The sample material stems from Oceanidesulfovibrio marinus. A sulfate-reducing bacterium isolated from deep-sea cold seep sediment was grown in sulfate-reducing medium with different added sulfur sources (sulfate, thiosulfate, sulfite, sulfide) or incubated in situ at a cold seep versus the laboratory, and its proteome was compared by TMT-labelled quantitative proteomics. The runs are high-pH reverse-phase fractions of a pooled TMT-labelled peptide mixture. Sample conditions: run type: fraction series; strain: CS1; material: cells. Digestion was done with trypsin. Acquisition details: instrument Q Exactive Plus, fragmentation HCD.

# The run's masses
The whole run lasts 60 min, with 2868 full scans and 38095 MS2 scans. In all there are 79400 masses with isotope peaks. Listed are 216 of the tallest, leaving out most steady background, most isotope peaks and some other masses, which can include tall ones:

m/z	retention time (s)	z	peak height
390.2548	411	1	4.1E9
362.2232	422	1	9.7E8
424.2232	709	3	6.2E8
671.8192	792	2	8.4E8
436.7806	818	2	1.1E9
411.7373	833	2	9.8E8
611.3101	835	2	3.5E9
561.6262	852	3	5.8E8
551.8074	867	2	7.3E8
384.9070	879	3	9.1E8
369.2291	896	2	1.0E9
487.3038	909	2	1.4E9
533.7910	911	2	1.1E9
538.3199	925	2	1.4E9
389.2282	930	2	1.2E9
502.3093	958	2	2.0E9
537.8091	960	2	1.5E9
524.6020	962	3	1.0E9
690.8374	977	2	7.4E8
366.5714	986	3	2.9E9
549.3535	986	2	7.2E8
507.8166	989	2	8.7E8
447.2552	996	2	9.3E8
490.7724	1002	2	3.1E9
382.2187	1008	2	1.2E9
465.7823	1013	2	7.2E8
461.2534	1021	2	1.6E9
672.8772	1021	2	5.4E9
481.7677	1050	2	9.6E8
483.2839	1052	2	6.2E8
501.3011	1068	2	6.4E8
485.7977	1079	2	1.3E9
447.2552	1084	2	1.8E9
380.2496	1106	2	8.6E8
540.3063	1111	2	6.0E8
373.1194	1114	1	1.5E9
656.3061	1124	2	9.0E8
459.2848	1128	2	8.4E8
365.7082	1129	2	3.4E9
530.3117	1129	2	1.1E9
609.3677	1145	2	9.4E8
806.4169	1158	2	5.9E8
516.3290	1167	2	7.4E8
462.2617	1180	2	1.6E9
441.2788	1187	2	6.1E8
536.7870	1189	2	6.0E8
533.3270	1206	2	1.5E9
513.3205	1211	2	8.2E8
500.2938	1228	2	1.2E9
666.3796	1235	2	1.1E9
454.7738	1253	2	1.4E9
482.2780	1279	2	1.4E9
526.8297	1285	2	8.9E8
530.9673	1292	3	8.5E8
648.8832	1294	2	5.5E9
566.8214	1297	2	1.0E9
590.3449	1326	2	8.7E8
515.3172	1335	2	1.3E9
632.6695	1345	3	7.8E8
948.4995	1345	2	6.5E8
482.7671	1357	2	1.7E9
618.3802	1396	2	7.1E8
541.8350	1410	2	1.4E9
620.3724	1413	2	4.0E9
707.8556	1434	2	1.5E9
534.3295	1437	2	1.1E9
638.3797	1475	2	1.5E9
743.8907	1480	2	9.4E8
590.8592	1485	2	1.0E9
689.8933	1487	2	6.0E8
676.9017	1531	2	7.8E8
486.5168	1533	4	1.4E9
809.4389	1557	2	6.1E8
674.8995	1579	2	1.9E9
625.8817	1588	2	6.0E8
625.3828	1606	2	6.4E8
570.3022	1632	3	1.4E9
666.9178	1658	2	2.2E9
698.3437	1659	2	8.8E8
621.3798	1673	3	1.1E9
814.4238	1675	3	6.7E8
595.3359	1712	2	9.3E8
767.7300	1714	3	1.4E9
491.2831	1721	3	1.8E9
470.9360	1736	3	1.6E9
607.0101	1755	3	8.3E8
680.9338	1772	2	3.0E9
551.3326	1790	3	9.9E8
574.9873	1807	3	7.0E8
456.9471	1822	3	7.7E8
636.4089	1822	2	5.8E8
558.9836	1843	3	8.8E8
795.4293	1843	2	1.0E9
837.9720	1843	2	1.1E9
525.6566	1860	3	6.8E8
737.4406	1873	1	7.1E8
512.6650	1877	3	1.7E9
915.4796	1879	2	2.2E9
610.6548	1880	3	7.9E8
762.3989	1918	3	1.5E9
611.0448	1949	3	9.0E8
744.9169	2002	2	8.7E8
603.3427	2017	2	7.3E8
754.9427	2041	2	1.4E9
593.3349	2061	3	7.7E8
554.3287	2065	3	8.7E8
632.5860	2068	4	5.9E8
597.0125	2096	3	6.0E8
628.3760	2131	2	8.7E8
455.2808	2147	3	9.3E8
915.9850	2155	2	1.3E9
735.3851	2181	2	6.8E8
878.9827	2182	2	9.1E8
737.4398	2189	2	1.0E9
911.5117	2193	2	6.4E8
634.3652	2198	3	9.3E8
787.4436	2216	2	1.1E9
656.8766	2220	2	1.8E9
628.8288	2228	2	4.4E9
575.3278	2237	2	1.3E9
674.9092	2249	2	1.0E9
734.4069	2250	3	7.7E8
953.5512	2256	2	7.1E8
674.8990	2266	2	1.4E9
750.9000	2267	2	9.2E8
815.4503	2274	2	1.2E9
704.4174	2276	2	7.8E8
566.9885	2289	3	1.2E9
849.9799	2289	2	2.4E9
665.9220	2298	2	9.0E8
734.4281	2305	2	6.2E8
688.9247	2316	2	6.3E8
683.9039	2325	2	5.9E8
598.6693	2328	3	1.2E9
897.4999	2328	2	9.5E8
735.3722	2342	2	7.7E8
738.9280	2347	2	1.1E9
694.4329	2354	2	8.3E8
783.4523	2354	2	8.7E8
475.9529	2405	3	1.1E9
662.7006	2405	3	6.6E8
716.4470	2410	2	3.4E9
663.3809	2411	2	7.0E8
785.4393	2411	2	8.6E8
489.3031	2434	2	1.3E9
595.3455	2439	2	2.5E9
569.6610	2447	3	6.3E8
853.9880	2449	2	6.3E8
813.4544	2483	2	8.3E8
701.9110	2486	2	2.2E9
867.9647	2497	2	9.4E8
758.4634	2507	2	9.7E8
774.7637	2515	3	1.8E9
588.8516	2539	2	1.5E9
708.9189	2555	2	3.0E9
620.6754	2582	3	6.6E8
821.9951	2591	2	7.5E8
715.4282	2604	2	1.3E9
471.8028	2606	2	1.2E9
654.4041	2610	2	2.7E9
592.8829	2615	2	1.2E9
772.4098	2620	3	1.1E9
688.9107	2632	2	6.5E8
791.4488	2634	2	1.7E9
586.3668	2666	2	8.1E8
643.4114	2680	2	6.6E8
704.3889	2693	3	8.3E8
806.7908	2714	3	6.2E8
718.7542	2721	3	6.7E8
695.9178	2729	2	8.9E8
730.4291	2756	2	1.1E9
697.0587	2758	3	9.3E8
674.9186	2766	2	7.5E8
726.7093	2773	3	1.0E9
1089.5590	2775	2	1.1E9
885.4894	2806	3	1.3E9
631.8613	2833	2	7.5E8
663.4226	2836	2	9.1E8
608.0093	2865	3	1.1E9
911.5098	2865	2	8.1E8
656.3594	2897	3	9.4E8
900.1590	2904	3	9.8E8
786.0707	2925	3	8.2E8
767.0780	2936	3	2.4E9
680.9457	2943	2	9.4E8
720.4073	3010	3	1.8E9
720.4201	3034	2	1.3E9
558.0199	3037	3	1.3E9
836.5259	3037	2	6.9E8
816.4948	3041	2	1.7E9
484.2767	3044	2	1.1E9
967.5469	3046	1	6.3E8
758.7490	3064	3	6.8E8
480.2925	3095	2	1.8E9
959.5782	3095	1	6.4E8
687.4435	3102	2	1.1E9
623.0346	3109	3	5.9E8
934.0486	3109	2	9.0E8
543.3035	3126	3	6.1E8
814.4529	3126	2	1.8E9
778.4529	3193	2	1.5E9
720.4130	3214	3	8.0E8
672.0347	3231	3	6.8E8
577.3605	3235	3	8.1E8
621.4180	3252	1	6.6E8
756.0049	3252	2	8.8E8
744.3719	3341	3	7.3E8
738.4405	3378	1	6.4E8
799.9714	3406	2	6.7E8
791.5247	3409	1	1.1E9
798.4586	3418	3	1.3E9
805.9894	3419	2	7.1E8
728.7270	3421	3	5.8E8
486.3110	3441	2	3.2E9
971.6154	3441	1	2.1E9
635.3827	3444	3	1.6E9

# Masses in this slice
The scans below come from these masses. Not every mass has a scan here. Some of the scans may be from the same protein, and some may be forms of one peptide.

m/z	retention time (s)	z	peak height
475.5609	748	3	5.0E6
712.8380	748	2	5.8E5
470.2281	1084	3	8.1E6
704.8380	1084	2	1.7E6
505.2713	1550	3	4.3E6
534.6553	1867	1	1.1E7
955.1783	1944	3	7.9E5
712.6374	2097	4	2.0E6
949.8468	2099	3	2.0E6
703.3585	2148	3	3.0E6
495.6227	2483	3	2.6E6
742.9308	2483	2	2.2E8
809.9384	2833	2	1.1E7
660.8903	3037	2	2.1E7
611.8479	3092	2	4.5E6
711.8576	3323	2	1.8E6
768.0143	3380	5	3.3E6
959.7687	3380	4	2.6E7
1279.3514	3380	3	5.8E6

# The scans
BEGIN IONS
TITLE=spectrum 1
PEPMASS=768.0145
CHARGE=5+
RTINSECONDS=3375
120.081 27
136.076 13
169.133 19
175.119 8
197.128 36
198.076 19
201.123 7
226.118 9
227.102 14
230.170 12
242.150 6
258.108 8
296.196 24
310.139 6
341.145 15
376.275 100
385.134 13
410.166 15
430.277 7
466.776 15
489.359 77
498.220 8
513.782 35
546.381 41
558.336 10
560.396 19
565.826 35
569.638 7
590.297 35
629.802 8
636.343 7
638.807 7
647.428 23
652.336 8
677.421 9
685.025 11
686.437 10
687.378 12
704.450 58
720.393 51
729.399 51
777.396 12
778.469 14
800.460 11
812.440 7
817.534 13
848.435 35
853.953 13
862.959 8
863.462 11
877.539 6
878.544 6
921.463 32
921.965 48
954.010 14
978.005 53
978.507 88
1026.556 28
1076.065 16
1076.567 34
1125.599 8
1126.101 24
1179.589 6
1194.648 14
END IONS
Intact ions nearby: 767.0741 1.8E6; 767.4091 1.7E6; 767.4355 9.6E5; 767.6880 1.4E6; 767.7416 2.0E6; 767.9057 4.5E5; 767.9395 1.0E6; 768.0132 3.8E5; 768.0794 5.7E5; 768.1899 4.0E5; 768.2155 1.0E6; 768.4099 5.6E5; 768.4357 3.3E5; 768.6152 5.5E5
Potential peptides:
- [+229.1629]-TEK[+229.1629]DPTPPDPSTISLFLQESPAPELEQAALR (0.90)
Peak annotations:
ion	m/z
immonium F	120.081
y1	175.119
cleaved tag	230.170
int PPD	310.139
y4	430.277
b4++	466.776
int PDPST	498.220
y9++	513.782
y5	558.336
b6++	565.826
y6	687.378
b9++	720.393
y7	800.460
b11++	812.440
b12-H2O++	853.953
b12++	862.959
b12++ isotope	863.462
b14-H2O++	954.010
y9	1026.556
y11	1194.648
Probably co-isolated: [+229.1629]-EAFAEAPQDSFVTMGIK[+229.1629] (3+, m/z 767.07): y1 376.275, y2 489.359, y3 546.381, y4 677.421, b5 777.396, y5 778.469, b6 848.435, y6 877.539

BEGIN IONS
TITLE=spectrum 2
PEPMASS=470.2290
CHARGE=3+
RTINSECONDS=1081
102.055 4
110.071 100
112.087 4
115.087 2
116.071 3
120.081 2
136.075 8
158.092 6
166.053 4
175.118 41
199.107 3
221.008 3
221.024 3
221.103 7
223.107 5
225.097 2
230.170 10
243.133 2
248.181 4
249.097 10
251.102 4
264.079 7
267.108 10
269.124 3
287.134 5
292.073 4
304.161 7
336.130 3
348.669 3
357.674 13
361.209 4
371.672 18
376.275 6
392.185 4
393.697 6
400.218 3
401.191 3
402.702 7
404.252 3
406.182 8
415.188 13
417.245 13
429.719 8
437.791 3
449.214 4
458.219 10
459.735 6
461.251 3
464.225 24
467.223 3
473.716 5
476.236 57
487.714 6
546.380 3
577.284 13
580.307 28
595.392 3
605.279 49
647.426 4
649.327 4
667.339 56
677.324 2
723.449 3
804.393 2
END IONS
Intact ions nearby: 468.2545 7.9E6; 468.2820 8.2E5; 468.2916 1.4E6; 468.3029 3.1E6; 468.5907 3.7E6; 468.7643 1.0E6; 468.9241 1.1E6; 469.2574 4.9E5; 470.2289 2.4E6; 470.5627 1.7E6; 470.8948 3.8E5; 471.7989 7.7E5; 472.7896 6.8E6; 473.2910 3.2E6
Potential peptides:
- [+229.1629]-MDEHSYLER (0.99)
Peak annotations:
ion	m/z
immonium E	102.055
immonium H	110.071
immonium R-NH3	112.087
immonium Y	136.075
y1-NH3	158.092
y1	175.118
int SY-CO	223.107
int HS	225.097
cleaved tag	230.170
int LE	243.133
int EH-H2O	249.097
int SY	251.102
int EH	267.108
y2-NH3	287.134
y2	304.161
b1	361.209
b4++	371.672
y6-H2O++	393.697
y3-NH3	400.218
y6++	402.702
b5-H2O++	406.182
b5++	415.188
y3	417.245
precursor-H2O+++	464.225
y7++	467.223
b2	476.236
b6-H2O++	487.714
a3	577.284
y4	580.307
b3	605.279
y5-H2O	649.327
y5	667.339
y6	804.393

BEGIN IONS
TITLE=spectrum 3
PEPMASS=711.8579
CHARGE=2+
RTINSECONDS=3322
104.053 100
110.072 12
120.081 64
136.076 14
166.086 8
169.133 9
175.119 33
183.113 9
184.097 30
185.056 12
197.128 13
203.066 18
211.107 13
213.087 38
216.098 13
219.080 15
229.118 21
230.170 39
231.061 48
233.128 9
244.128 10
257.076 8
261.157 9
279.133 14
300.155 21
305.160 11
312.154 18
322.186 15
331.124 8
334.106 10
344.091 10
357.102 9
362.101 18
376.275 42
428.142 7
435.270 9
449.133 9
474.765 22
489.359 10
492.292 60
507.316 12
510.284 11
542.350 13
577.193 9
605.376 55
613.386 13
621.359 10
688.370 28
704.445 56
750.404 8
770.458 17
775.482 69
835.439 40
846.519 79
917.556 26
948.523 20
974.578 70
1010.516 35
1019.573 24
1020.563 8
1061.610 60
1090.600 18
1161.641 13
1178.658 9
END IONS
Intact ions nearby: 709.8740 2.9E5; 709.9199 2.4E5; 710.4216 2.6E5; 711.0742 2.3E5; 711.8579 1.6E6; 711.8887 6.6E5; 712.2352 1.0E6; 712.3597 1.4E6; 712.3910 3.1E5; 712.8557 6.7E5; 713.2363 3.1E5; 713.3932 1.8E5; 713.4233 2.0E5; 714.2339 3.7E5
Potential peptides:
- DDMSGAAAVLGLFR (0.99)
Peak annotations:
ion	m/z
immonium M	104.053
immonium F	120.081
y1	175.119
a2	203.066
int SGA	216.098
int MS	219.080
b2	231.061
int LF	261.157
y2-NH3	305.160
y2	322.186
a3	334.106
b3-H2O	344.091
b3	362.101
y3	435.270
b4	449.133
y4	492.292
b6	577.193
y5	605.376
y6	704.445
y7	775.482
y8	846.519
y9	917.556
y10	974.578
y11	1061.610

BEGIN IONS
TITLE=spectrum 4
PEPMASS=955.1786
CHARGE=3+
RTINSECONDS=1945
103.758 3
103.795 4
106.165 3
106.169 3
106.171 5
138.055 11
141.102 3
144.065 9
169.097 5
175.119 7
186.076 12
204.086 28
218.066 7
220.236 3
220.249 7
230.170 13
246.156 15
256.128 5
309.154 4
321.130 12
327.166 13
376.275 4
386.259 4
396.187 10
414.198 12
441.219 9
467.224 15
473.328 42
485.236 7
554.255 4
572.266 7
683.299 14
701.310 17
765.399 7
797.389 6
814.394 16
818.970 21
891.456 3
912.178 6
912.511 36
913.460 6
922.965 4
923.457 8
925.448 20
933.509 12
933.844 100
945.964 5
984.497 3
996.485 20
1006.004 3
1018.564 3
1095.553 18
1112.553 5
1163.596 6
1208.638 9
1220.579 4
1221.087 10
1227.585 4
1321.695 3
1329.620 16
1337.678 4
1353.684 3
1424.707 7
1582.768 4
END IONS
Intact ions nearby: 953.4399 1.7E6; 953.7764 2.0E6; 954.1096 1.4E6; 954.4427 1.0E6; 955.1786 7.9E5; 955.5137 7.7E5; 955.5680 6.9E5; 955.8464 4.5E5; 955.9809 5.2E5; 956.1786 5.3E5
Potential peptides:
- [+229.1629]-GVTYDSGGLSLK[+229.1629]PSNSM[+15.9949]ATM[+15.9949]K[+229.1629] (0.60)
Peak annotations:
ion	m/z
cleaved tag	230.170
y1	376.275
b2	386.259
b5	765.399
b12++	818.970
precursor-CH4SO+++	933.844
y9-CH4SO	1163.596
y9	1227.585

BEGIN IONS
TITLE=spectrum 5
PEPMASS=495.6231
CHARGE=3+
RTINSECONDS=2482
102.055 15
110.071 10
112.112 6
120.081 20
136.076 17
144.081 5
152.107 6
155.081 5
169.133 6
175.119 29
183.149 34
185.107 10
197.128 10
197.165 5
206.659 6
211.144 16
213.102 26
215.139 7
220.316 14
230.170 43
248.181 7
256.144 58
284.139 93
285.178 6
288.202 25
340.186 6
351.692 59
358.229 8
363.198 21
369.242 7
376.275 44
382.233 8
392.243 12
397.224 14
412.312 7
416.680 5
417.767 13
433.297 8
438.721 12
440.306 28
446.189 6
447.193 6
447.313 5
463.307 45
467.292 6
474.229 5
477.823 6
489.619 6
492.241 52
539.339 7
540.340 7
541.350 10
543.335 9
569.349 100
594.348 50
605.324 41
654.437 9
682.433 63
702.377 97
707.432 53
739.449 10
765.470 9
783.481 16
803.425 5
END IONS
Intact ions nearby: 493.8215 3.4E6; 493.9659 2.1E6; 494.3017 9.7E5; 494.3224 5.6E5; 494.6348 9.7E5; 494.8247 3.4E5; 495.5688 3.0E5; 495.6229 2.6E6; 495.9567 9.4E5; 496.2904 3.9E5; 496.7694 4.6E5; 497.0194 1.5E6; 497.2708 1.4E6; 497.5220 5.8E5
Potential peptides:
- [+229.1629]-PIELTPLESTR (0.99)
Peak annotations:
ion	m/z
immonium E	102.055
y1	175.119
int PL-CO	183.149
int LT-H2O	197.128
int PL	211.144
int LT	215.139
cleaved tag	230.170
int PLE	340.186
y6++	351.692
y3	363.198
a2	412.312
b2	440.306
y4-H2O	474.229
precursor-H2O+++	489.619
y4	492.241
a3	541.350
b3	569.349
y5	605.324
a4	654.437
b4	682.433
y6	702.377
b5-H2O	765.470
b5	783.481
y7	803.425

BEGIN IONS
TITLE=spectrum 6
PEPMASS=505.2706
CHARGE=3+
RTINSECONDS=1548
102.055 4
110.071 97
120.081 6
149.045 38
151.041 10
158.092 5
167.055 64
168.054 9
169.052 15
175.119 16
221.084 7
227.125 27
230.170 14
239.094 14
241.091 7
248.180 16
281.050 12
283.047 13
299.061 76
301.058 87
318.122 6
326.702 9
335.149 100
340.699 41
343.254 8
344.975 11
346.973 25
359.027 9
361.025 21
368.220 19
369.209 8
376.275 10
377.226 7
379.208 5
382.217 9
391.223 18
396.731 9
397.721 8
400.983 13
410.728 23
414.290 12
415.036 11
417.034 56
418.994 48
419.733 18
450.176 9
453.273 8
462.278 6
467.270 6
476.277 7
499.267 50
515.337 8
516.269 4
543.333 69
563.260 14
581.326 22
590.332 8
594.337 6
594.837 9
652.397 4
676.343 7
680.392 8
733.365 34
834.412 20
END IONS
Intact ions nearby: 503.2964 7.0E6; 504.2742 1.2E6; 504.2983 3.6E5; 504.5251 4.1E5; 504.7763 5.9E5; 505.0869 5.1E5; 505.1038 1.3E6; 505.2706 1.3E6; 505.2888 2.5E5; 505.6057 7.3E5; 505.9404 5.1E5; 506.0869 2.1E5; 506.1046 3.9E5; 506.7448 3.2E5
Potential peptides:
- [+229.1629]-LAEHTGLLDC[+57.0215]R (0.99)
Peak annotations:
ion	m/z
immonium E	102.055
immonium H	110.071
y1-NH3	158.092
y1	175.119
cleaved tag	230.170
y2-NH3	318.122
y2	335.149
b4++	340.699
b1	343.254
b5-H2O++	382.217
b5++	391.223
b6-H2O++	410.728
b2	414.290
b6++	419.733
y3	450.176
b7-H2O++	467.270
b7++	476.277
precursor-H2O+++	499.267
a3	515.337
b3	543.333
y4	563.260
b9-H2O++	581.326
b9++	590.332
a4	652.397
y5	676.343
b4	680.392
y6	733.365
y7	834.412

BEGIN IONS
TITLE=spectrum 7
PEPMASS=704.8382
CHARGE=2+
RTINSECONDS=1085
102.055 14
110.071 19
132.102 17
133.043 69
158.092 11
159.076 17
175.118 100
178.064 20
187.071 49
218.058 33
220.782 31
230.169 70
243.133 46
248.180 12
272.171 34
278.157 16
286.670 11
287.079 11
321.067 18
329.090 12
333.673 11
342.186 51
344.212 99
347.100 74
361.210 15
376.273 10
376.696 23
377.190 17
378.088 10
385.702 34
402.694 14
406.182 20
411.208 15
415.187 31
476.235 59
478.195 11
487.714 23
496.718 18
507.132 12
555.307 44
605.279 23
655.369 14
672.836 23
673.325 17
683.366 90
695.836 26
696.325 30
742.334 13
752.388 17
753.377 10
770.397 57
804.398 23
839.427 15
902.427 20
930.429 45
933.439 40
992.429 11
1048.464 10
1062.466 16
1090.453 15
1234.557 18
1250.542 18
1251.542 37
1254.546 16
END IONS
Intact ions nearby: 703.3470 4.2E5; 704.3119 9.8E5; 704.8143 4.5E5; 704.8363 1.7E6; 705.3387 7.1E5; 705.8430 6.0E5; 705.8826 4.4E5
Same neutral mass as scan 2, in a different charge state and at about the same time. The peaks in common include scan 2's b1, b2, b3, b5++, y1 and y6.
Potential peptides:
- [+229.1629]-MDEHSYLER (0.99)
Peak annotations:
ion	m/z
immonium E	102.055
immonium H	110.071
y1-NH3	158.092
y1	175.118
cleaved tag	230.169
b1	361.210
b5-H2O++	406.182
b5++	415.187
b2	476.235
b6-H2O++	487.714
b6++	496.718
b3	605.279
precursor-H2O++	695.836
precursor-NH3++	696.325
b4	742.334
y6	804.398
y7	933.439
b6	992.429
y8	1048.464
b8	1234.557
Probably co-isolated: [+229.1629]-NPNQSC[+57.0215]C[+57.0215]GEL (2+, m/z 704.31): y1 132.102, y4 478.195, b3 555.307, b4 683.366, b5 770.397, b6 930.429, b7 1090.453

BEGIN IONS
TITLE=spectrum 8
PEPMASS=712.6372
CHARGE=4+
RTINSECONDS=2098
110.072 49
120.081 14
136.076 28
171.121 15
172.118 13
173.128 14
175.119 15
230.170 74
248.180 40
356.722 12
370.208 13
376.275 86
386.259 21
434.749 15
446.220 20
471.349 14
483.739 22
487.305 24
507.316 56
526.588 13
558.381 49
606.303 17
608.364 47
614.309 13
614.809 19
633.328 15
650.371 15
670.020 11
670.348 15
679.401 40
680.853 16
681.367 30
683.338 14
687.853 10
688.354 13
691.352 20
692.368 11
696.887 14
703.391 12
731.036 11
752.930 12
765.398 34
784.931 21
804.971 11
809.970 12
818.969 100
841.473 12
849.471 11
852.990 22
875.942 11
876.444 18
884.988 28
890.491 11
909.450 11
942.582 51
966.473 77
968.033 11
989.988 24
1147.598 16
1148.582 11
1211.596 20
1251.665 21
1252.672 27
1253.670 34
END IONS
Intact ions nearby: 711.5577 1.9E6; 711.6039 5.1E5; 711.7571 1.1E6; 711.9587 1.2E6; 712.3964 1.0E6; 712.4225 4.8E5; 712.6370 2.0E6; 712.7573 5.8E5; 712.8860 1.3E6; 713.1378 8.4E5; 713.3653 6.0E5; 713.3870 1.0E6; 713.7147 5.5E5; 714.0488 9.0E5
Potential peptides:
- [+229.1629]-GVTYDSGGLSLK[+229.1629]PSNSM[+15.9949]ATMK[+229.1629] (0.99)
Peak annotations:
ion	m/z
immonium Y	136.076
cleaved tag	230.170
y1	376.275
b2	386.259
int LK[+229.1629]	471.349
b3	487.305
y2	507.316
int SLK[+229.1629]	558.381
y9++	606.303
y3	608.364
b4	650.371
y4	679.401
y10-CH4SO++	752.930
b5	765.398
y10++	784.931
b12-H2O++	809.970
b12++	818.969
y11++	841.473
y6-CH4SO	849.471
y12-CH4SO++	852.990
y12++	884.988
b7	909.450
b8	966.473
b15++	968.033
y9-CH4SO	1147.598
b10-H2O	1148.582
y9	1211.596

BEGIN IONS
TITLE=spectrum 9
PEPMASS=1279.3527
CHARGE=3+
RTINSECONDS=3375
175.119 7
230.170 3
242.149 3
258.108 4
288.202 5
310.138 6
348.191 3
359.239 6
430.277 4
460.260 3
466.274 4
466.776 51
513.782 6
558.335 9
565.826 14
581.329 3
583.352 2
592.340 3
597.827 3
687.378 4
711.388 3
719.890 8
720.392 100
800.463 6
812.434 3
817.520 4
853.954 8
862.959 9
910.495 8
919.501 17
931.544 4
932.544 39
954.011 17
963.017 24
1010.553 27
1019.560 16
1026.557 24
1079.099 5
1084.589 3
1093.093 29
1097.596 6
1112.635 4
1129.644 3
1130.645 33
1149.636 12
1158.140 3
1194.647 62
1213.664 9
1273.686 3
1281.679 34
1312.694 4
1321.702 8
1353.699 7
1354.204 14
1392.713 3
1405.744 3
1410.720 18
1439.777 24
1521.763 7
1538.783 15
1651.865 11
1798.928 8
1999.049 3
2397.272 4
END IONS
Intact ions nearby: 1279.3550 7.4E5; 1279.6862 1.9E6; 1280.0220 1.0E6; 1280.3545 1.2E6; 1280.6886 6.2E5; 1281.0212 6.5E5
Same neutral mass as scan 1, in a different charge state and at about the same time. The peaks in common include that scan's y1, y4, y5, y6, y7, y9, y9++ and y11.
Potential peptides:
- [+229.1629]-TEK[+229.1629]DPTPPDPSTISLFLQESPAPELEQAALR (0.99)
Peak annotations:
ion	m/z
y1	175.119
cleaved tag	230.170
int LQ	242.149
int QE	258.108
y2	288.202
int PPD	310.138
int SLF	348.191
y3	359.239
y4	430.277
b2	460.260
b4++	466.776
y9++	513.782
y5	558.335
b6++	565.826
y11++	597.827
y6	687.378
b9-H2O++	711.388
b9++	720.392
y7	800.463
b11++	812.434
b3	817.520
b12-H2O++	853.954
b12++	862.959
b13-H2O++	910.495
b13++	919.501
b4	932.544
b14-H2O++	954.011
b14++	963.017
b15-H2O++	1010.553
b15++	1019.560
y9	1026.557
b16++	1093.093
y10	1097.596
b6-H2O	1112.635
b6	1130.645
b17++	1149.636
y11	1194.647
b18++	1213.664
y12	1281.679
b20-H2O++	1312.694
b20++	1321.702
y25++	1353.699
y25++ isotope	1354.204
y13-H2O	1392.713
b22++	1405.744
y13	1410.720
b9	1439.777
y14-NH3	1521.763
y14	1538.783
y15	1651.865
y16	1798.928
y18	1999.049
y22	2397.272

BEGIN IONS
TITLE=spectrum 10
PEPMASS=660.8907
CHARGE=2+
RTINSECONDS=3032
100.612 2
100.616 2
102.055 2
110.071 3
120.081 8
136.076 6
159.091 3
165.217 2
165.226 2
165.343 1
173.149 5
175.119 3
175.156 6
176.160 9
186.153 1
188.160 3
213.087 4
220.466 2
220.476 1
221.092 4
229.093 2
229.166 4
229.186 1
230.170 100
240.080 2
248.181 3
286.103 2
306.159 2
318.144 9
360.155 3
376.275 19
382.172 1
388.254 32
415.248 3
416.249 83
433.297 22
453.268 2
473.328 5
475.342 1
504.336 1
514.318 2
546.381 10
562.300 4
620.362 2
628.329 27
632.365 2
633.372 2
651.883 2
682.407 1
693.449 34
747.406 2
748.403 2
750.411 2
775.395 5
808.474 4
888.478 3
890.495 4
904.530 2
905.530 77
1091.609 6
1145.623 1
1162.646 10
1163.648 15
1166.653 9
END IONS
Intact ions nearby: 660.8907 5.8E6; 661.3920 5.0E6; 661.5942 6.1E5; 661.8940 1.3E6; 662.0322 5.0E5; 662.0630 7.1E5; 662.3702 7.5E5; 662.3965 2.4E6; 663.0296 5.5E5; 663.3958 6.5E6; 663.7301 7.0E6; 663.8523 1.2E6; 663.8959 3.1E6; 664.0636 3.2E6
Potential peptides:
- [+229.1629]-WPDFLGK[+229.1629] (0.99)
Peak annotations:
ion	m/z
immonium F	120.081
immonium W	159.091
int PD	213.087
cleaved tag	230.170
int PDF	360.155
y1	376.275
a1	388.254
b1	416.249
y2	433.297
y6++	453.268
y3	546.381
b3	628.329
precursor-H2O++	651.883
y4	693.449
a4	747.406
b4	775.395
y5	808.474
b5	888.478
y6	905.530

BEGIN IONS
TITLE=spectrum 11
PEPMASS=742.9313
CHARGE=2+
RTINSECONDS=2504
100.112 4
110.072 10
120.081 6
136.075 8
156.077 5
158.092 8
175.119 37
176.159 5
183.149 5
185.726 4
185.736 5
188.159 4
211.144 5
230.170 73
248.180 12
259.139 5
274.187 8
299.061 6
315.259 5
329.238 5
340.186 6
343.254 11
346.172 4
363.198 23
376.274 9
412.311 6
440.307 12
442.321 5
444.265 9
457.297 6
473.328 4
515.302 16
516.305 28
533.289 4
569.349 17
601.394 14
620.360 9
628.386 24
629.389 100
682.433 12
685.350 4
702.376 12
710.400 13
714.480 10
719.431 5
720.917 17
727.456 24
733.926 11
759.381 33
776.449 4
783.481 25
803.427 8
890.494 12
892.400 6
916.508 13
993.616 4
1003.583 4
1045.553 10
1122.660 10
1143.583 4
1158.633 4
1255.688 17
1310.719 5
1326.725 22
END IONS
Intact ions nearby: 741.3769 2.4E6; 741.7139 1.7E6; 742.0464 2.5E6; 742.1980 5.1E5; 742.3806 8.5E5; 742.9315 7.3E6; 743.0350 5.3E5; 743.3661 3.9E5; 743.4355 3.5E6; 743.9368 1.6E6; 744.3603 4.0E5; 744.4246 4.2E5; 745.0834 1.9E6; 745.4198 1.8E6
The same neutral mass as scan 5, at another charge and at about the same time. The peaks in common include that scan's b2, b3, b4, b5, y1, y3, y6 and y7.
Potential peptides:
- [+229.1629]-PIELTPLESTR (0.99)
Peak annotations:
ion	m/z
y1-NH3	158.092
y1	175.119
cleaved tag	230.170
y2-NH3	259.139
int PLE	340.186
y3-NH3	346.172
y3	363.198
a2	412.311
b2	440.307
b3	569.349
b4	682.433
y6-NH3	685.350
y6	702.376
precursor-H2O++	733.926
b5	783.481
y7	803.427
y8	916.508
b7	993.616
y9	1045.553
b8	1122.660
y10	1158.633

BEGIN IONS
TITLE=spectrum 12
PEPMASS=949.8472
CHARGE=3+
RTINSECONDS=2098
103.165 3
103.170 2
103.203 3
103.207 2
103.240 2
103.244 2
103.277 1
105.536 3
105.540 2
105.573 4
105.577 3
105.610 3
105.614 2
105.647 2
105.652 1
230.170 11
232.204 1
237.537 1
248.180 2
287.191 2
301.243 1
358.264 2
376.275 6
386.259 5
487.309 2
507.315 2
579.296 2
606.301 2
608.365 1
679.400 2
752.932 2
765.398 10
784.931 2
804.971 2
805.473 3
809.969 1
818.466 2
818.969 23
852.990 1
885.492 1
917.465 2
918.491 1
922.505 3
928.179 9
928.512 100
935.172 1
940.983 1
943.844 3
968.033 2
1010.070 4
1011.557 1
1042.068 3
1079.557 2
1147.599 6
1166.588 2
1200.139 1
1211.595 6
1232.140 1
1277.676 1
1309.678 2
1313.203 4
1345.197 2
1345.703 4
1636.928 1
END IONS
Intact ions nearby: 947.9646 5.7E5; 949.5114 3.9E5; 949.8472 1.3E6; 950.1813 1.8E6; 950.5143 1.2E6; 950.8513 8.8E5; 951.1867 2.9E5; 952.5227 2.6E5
Same neutral mass as scan 8, at another charge and at about the same time. The peaks in common include scan 8's b15++, y1, y2, y3, y4, y9, y9++ and y10++.
Potential peptides:
- [+229.1629]-GVTYDSGGLSLK[+229.1629]PSNSM[+15.9949]ATMK[+229.1629] (0.99)
Peak annotations:
ion	m/z
cleaved tag	230.170
b1	287.191
a2	358.264
y1	376.275
b2	386.259
b3	487.309
y2	507.315
y9++	606.301
y3	608.365
y4	679.400
y10-CH4SO++	752.932
b5	765.398
y10++	784.931
b12-H2O++	809.969
b12++	818.969
precursor-CH4SO+++	928.512
precursor-H2O+++	943.844
b15++	968.033
y16-CH4SO++	1010.070
b16++	1011.557
y16++	1042.068
b9	1079.557
y9-CH4SO	1147.599
b10	1166.588
y9	1211.595
b12	1636.928

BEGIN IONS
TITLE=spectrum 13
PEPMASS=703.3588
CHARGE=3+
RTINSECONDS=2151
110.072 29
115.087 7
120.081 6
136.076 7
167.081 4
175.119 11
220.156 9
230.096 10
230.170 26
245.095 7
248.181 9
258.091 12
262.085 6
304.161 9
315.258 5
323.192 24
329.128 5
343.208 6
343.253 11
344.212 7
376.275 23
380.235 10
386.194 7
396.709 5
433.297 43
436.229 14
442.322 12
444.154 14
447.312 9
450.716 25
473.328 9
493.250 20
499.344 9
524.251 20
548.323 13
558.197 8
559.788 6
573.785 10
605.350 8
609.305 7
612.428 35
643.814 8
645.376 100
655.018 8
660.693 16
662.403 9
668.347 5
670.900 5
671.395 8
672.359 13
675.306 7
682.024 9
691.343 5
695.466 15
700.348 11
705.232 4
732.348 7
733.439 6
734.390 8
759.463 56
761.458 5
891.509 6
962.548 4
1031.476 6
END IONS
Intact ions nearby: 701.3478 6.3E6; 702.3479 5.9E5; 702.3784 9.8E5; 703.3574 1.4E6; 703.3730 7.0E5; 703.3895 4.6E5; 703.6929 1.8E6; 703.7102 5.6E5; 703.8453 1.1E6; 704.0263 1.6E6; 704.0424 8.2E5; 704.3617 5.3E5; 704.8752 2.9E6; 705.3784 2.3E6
Potential peptides:
- [+229.1629]-IVGLM[+15.9949]PC[+57.0215]ADNM[+15.9949]PDGK[+229.1629] (0.99)
Peak annotations:
ion	m/z
int PC[+57.0215]-CO	230.096
cleaved tag	230.170
int M[+15.9949]P	245.095
int PC[+57.0215]	258.091
int NM[+15.9949]	262.085
a1	315.258
y4++	323.192
int PC[+57.0215]A	329.128
b1	343.253
y1	376.275
y5++	396.709
y2	433.297
b2	442.322
int PC[+57.0215]AD	444.154
b3	499.344
y3	548.323
int PC[+57.0215]ADN	558.197
b4	612.428
y4	645.376
y10++	675.306
precursor-CH4SO+++	682.024
b5-CH4SO	695.466
int PC[+57.0215]ADNM[+15.9949]	705.232
b5	759.463
Probably co-isolated: [+229.1629]-IC[+57.0215]MHEFVASAASQAK[+229.1629] (3+, m/z 703.37): y2 447.312, y4 662.403, y5 733.439, y7 891.509, y8 962.548

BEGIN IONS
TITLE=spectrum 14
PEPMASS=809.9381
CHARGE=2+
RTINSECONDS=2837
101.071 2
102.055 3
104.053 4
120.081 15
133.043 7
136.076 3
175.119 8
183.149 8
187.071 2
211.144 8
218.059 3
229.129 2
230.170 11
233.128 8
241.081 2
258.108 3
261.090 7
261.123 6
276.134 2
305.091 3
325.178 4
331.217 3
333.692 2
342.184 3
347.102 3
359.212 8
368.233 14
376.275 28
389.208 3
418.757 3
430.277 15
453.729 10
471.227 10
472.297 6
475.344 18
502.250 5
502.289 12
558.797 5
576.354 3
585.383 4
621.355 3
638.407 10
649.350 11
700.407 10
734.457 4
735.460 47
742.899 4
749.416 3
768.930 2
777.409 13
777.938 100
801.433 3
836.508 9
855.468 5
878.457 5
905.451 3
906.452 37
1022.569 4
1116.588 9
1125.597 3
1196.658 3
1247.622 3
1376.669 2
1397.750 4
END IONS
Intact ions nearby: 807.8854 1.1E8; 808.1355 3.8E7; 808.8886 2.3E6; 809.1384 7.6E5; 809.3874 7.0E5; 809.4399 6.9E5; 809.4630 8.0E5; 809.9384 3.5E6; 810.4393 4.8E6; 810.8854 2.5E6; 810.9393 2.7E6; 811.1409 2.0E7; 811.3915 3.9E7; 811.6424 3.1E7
Potential peptides:
- [+229.1629]-ELLDM[+15.9949]LNDAIAR (0.90)
Peak annotations:
ion	m/z
immonium E	102.055
immonium M	104.053
y1	175.119
y2-NH3	229.129
cleaved tag	230.170
a1	331.217
b1	359.212
y4	430.277
b2	472.297
b3	585.383
b4	700.407
precursor-CH4SO++	777.938
y8-CH4SO	855.468
b8-CH4SO	1125.597
y11-CH4SO	1196.658
Probably co-isolated: [+229.1629]-GSQFQEPLM[+15.9949]EFSGAC[+57.0215]SGC[+57.0215]GETPYVK[+229.1629] (4+, m/z 810.88): y1 376.275, y2 475.344, y3 638.407, b4 649.350, y4 735.460, b5 777.409, y5 836.508, b6 906.452, y7 1022.569, b8 1116.588

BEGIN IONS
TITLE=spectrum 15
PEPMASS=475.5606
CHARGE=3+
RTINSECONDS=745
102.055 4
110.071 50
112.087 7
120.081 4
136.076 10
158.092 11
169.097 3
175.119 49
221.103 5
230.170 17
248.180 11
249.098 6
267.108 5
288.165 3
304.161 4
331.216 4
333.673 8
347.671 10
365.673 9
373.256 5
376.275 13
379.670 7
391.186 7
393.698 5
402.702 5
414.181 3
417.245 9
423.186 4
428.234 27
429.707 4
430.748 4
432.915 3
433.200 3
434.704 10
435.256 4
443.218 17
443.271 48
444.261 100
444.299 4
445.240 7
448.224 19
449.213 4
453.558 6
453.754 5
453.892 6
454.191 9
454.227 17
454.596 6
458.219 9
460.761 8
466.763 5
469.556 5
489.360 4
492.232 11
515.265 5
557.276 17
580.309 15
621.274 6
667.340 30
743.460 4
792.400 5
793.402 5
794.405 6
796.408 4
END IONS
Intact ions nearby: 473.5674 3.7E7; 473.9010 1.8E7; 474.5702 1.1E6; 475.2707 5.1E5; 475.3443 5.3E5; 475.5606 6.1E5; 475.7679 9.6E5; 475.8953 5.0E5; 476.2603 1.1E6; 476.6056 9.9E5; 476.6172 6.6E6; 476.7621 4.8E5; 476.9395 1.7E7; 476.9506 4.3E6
Relative to scan 2, the neutral mass is about 15.99 Da heavier. Recurring here: scan 2's y1, y2, y3, y4, y5 and y6++. Shifted by that mass, divided by the ion's charge: scan 2's b2 to 492.232, b3 to 621.274, b4++ to 379.670, b5++ to 423.186.
Potential peptides:
- [+229.1629]-M[+15.9949]DEHSYLER (0.99)
Peak annotations:
ion	m/z
immonium E	102.055
immonium H	110.071
immonium R-NH3	112.087
immonium Y	136.076
y1-NH3	158.092
y1	175.119
cleaved tag	230.170
y2	304.161
b4++	379.670
y6-H2O++	393.698
y6++	402.702
b5-H2O++	414.181
y3	417.245
b5++	423.186
b2-CH4SO	428.234
precursor-CH4SO+++	454.227
y7-H2O++	458.219
precursor-H2O+++	469.556
b2	492.232
b3-CH4SO	557.276
y4	580.309
b3	621.274
y5	667.340

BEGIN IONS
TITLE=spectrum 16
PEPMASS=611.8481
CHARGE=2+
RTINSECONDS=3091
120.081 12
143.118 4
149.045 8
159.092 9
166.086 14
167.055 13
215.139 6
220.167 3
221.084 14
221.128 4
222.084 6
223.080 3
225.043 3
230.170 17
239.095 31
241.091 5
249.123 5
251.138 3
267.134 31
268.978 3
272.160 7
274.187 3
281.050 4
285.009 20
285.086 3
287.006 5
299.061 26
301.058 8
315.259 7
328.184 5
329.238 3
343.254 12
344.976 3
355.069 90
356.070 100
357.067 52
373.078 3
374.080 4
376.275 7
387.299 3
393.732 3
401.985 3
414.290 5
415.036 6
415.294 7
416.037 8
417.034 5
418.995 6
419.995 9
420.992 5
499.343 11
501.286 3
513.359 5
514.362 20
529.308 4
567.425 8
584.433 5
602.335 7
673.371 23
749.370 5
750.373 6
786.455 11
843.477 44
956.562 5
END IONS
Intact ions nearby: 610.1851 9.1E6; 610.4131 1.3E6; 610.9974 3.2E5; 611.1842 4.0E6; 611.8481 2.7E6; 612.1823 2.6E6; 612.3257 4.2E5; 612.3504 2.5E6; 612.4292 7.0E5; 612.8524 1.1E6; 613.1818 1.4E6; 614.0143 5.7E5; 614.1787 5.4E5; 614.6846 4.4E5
Potential peptides:
- [+229.1629]-AEATALGITF (0.99)
Peak annotations:
ion	m/z
immonium F	120.081
y1	166.086
cleaved tag	230.170
y2-H2O	249.123
y2	267.134
int GIT	272.160
b3	501.286
b4	602.335
b5	673.371
b6	786.455
b7	843.477
b8	956.562

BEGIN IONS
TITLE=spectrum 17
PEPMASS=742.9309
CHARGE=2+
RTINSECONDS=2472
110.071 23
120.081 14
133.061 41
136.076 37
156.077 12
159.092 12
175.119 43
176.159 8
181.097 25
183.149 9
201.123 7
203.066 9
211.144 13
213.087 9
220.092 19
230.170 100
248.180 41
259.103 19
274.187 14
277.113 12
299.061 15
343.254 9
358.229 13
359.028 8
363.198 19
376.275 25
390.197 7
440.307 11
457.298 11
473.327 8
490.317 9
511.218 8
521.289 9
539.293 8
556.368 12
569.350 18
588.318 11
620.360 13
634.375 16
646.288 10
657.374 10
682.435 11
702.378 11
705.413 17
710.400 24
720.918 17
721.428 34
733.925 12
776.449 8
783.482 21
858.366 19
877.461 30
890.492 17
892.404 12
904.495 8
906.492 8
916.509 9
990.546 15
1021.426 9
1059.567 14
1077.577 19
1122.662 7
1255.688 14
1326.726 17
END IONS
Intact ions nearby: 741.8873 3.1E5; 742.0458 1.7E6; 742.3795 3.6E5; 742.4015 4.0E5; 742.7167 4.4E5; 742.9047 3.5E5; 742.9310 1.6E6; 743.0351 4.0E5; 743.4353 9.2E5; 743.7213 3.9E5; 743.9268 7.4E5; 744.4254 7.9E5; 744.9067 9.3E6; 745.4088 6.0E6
The same neutral mass as scan 5, at another charge and at about the same time. Shared peaks include that scan's b2, b3, b4, b5, y1, y3 and y6.
Potential peptides:
- [+229.1629]-PIELTPLESTR (0.99)
Peak annotations:
ion	m/z
y1	175.119
cleaved tag	230.170
y3	363.198
b2	440.307
b3	569.350
b4	682.435
y6	702.378
precursor-H2O++	733.925
b5	783.482
y8	916.509
b8	1122.662

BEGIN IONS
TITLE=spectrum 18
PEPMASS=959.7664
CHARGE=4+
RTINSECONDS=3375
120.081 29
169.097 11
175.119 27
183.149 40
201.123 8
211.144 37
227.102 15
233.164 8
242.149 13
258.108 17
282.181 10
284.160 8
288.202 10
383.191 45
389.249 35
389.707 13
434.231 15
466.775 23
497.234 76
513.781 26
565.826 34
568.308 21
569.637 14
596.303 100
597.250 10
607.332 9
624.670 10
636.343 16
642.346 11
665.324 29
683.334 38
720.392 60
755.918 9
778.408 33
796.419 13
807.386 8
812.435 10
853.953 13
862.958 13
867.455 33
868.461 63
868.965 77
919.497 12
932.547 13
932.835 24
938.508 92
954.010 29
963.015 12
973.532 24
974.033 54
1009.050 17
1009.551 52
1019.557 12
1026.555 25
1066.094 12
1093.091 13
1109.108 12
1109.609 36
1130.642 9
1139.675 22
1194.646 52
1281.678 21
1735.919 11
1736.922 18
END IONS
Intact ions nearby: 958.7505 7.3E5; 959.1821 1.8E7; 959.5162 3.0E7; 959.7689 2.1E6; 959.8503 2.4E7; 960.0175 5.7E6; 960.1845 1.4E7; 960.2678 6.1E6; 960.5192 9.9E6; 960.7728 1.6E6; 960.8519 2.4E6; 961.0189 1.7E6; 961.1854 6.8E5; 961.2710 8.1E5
Same neutral mass as scan 9, in a different charge state and at about the same time. Shared peaks include scan 9's b15++, b16++, y1, y2, y9, y9++, y11 and y12.
Potential peptides:
- [+229.1629]-TEK[+229.1629]DPTPPDPSTISLFLQESPAPELEQAALR (0.90)
Peak annotations:
ion	m/z
immonium F	120.081
y1	175.119
y2	288.202
b4++	466.775
y9++	513.781
b6++	565.826
b9++	720.392
b11++	812.435
b12-H2O++	853.953
b12++	862.958
b13++	919.497
b4	932.547
b14-H2O++	954.010
b14++	963.015
b15++	1019.557
y9	1026.555
b16++	1093.091
b6	1130.642
y11	1194.646
y12	1281.678

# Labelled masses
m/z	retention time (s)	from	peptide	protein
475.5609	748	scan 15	[+229.1629]-M[+15.9949]DEHSYLER	GAF domain-containing protein (A0A6P1ZLT8)
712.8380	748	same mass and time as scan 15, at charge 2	[+229.1629]-M[+15.9949]DEHSYLER	GAF domain-containing protein (A0A6P1ZLT8)
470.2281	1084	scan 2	[+229.1629]-MDEHSYLER	GAF domain-containing protein (A0A6P1ZLT8)
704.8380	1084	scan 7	[+229.1629]-MDEHSYLER	GAF domain-containing protein (A0A6P1ZLT8)
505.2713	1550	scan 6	[+229.1629]-LAEHTGLLDC[+57.0215]R	pepA
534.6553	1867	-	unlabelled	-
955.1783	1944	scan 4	[+229.1629]-GVTYDSGGLSLK[+229.1629]PSNSM[+15.9949]ATM[+15.9949]K[+229.1629] (uncertain)	pepA, if the peptide is right
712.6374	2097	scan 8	[+229.1629]-GVTYDSGGLSLK[+229.1629]PSNSM[+15.9949]ATMK[+229.1629]	pepA
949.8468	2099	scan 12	[+229.1629]-GVTYDSGGLSLK[+229.1629]PSNSM[+15.9949]ATMK[+229.1629]	pepA
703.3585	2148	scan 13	[+229.1629]-IVGLM[+15.9949]PC[+57.0215]ADNM[+15.9949]PDGK[+229.1629]	pepA
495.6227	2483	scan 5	[+229.1629]-PIELTPLESTR	pepA
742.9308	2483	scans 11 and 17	[+229.1629]-PIELTPLESTR	pepA
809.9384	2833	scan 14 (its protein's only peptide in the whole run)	[+229.1629]-ELLDM[+15.9949]LNDAIAR	Bacterioferritin (A0A6P1ZNE3) (rests on one peptide)
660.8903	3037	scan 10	[+229.1629]-WPDFLGK[+229.1629]	GAF domain-containing protein (A0A6P1ZLT8)
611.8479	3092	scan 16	[+229.1629]-AEATALGITF	pepA
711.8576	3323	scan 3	DDMSGAAAVLGLFR	pepA
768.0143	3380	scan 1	[+229.1629]-TEK[+229.1629]DPTPPDPSTISLFLQESPAPELEQAALR	pepA
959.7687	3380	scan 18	[+229.1629]-TEK[+229.1629]DPTPPDPSTISLFLQESPAPELEQAALR	pepA
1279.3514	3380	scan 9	[+229.1629]-TEK[+229.1629]DPTPPDPSTISLFLQESPAPELEQAALR	pepA

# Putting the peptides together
- Scans 1, 3, 5, 6, 8, 9, 11, 12, 13, 16, 17 and 18: 7 peptides of Probable cytosol aminopeptidase (pepA, A0ABX6NJZ2). These scans cover residues 2-12, 56-66, 175-215, 298-332 and 343-357 of its 530 residues. Scan 4 may belong here too.
- Scans 2, 7, 10 and 15: 2 peptides of GAF domain-containing protein (DQK91_06340, A0A6P1ZLT8). These scans cover residues 1-9 and 169-175 of its 343 residues.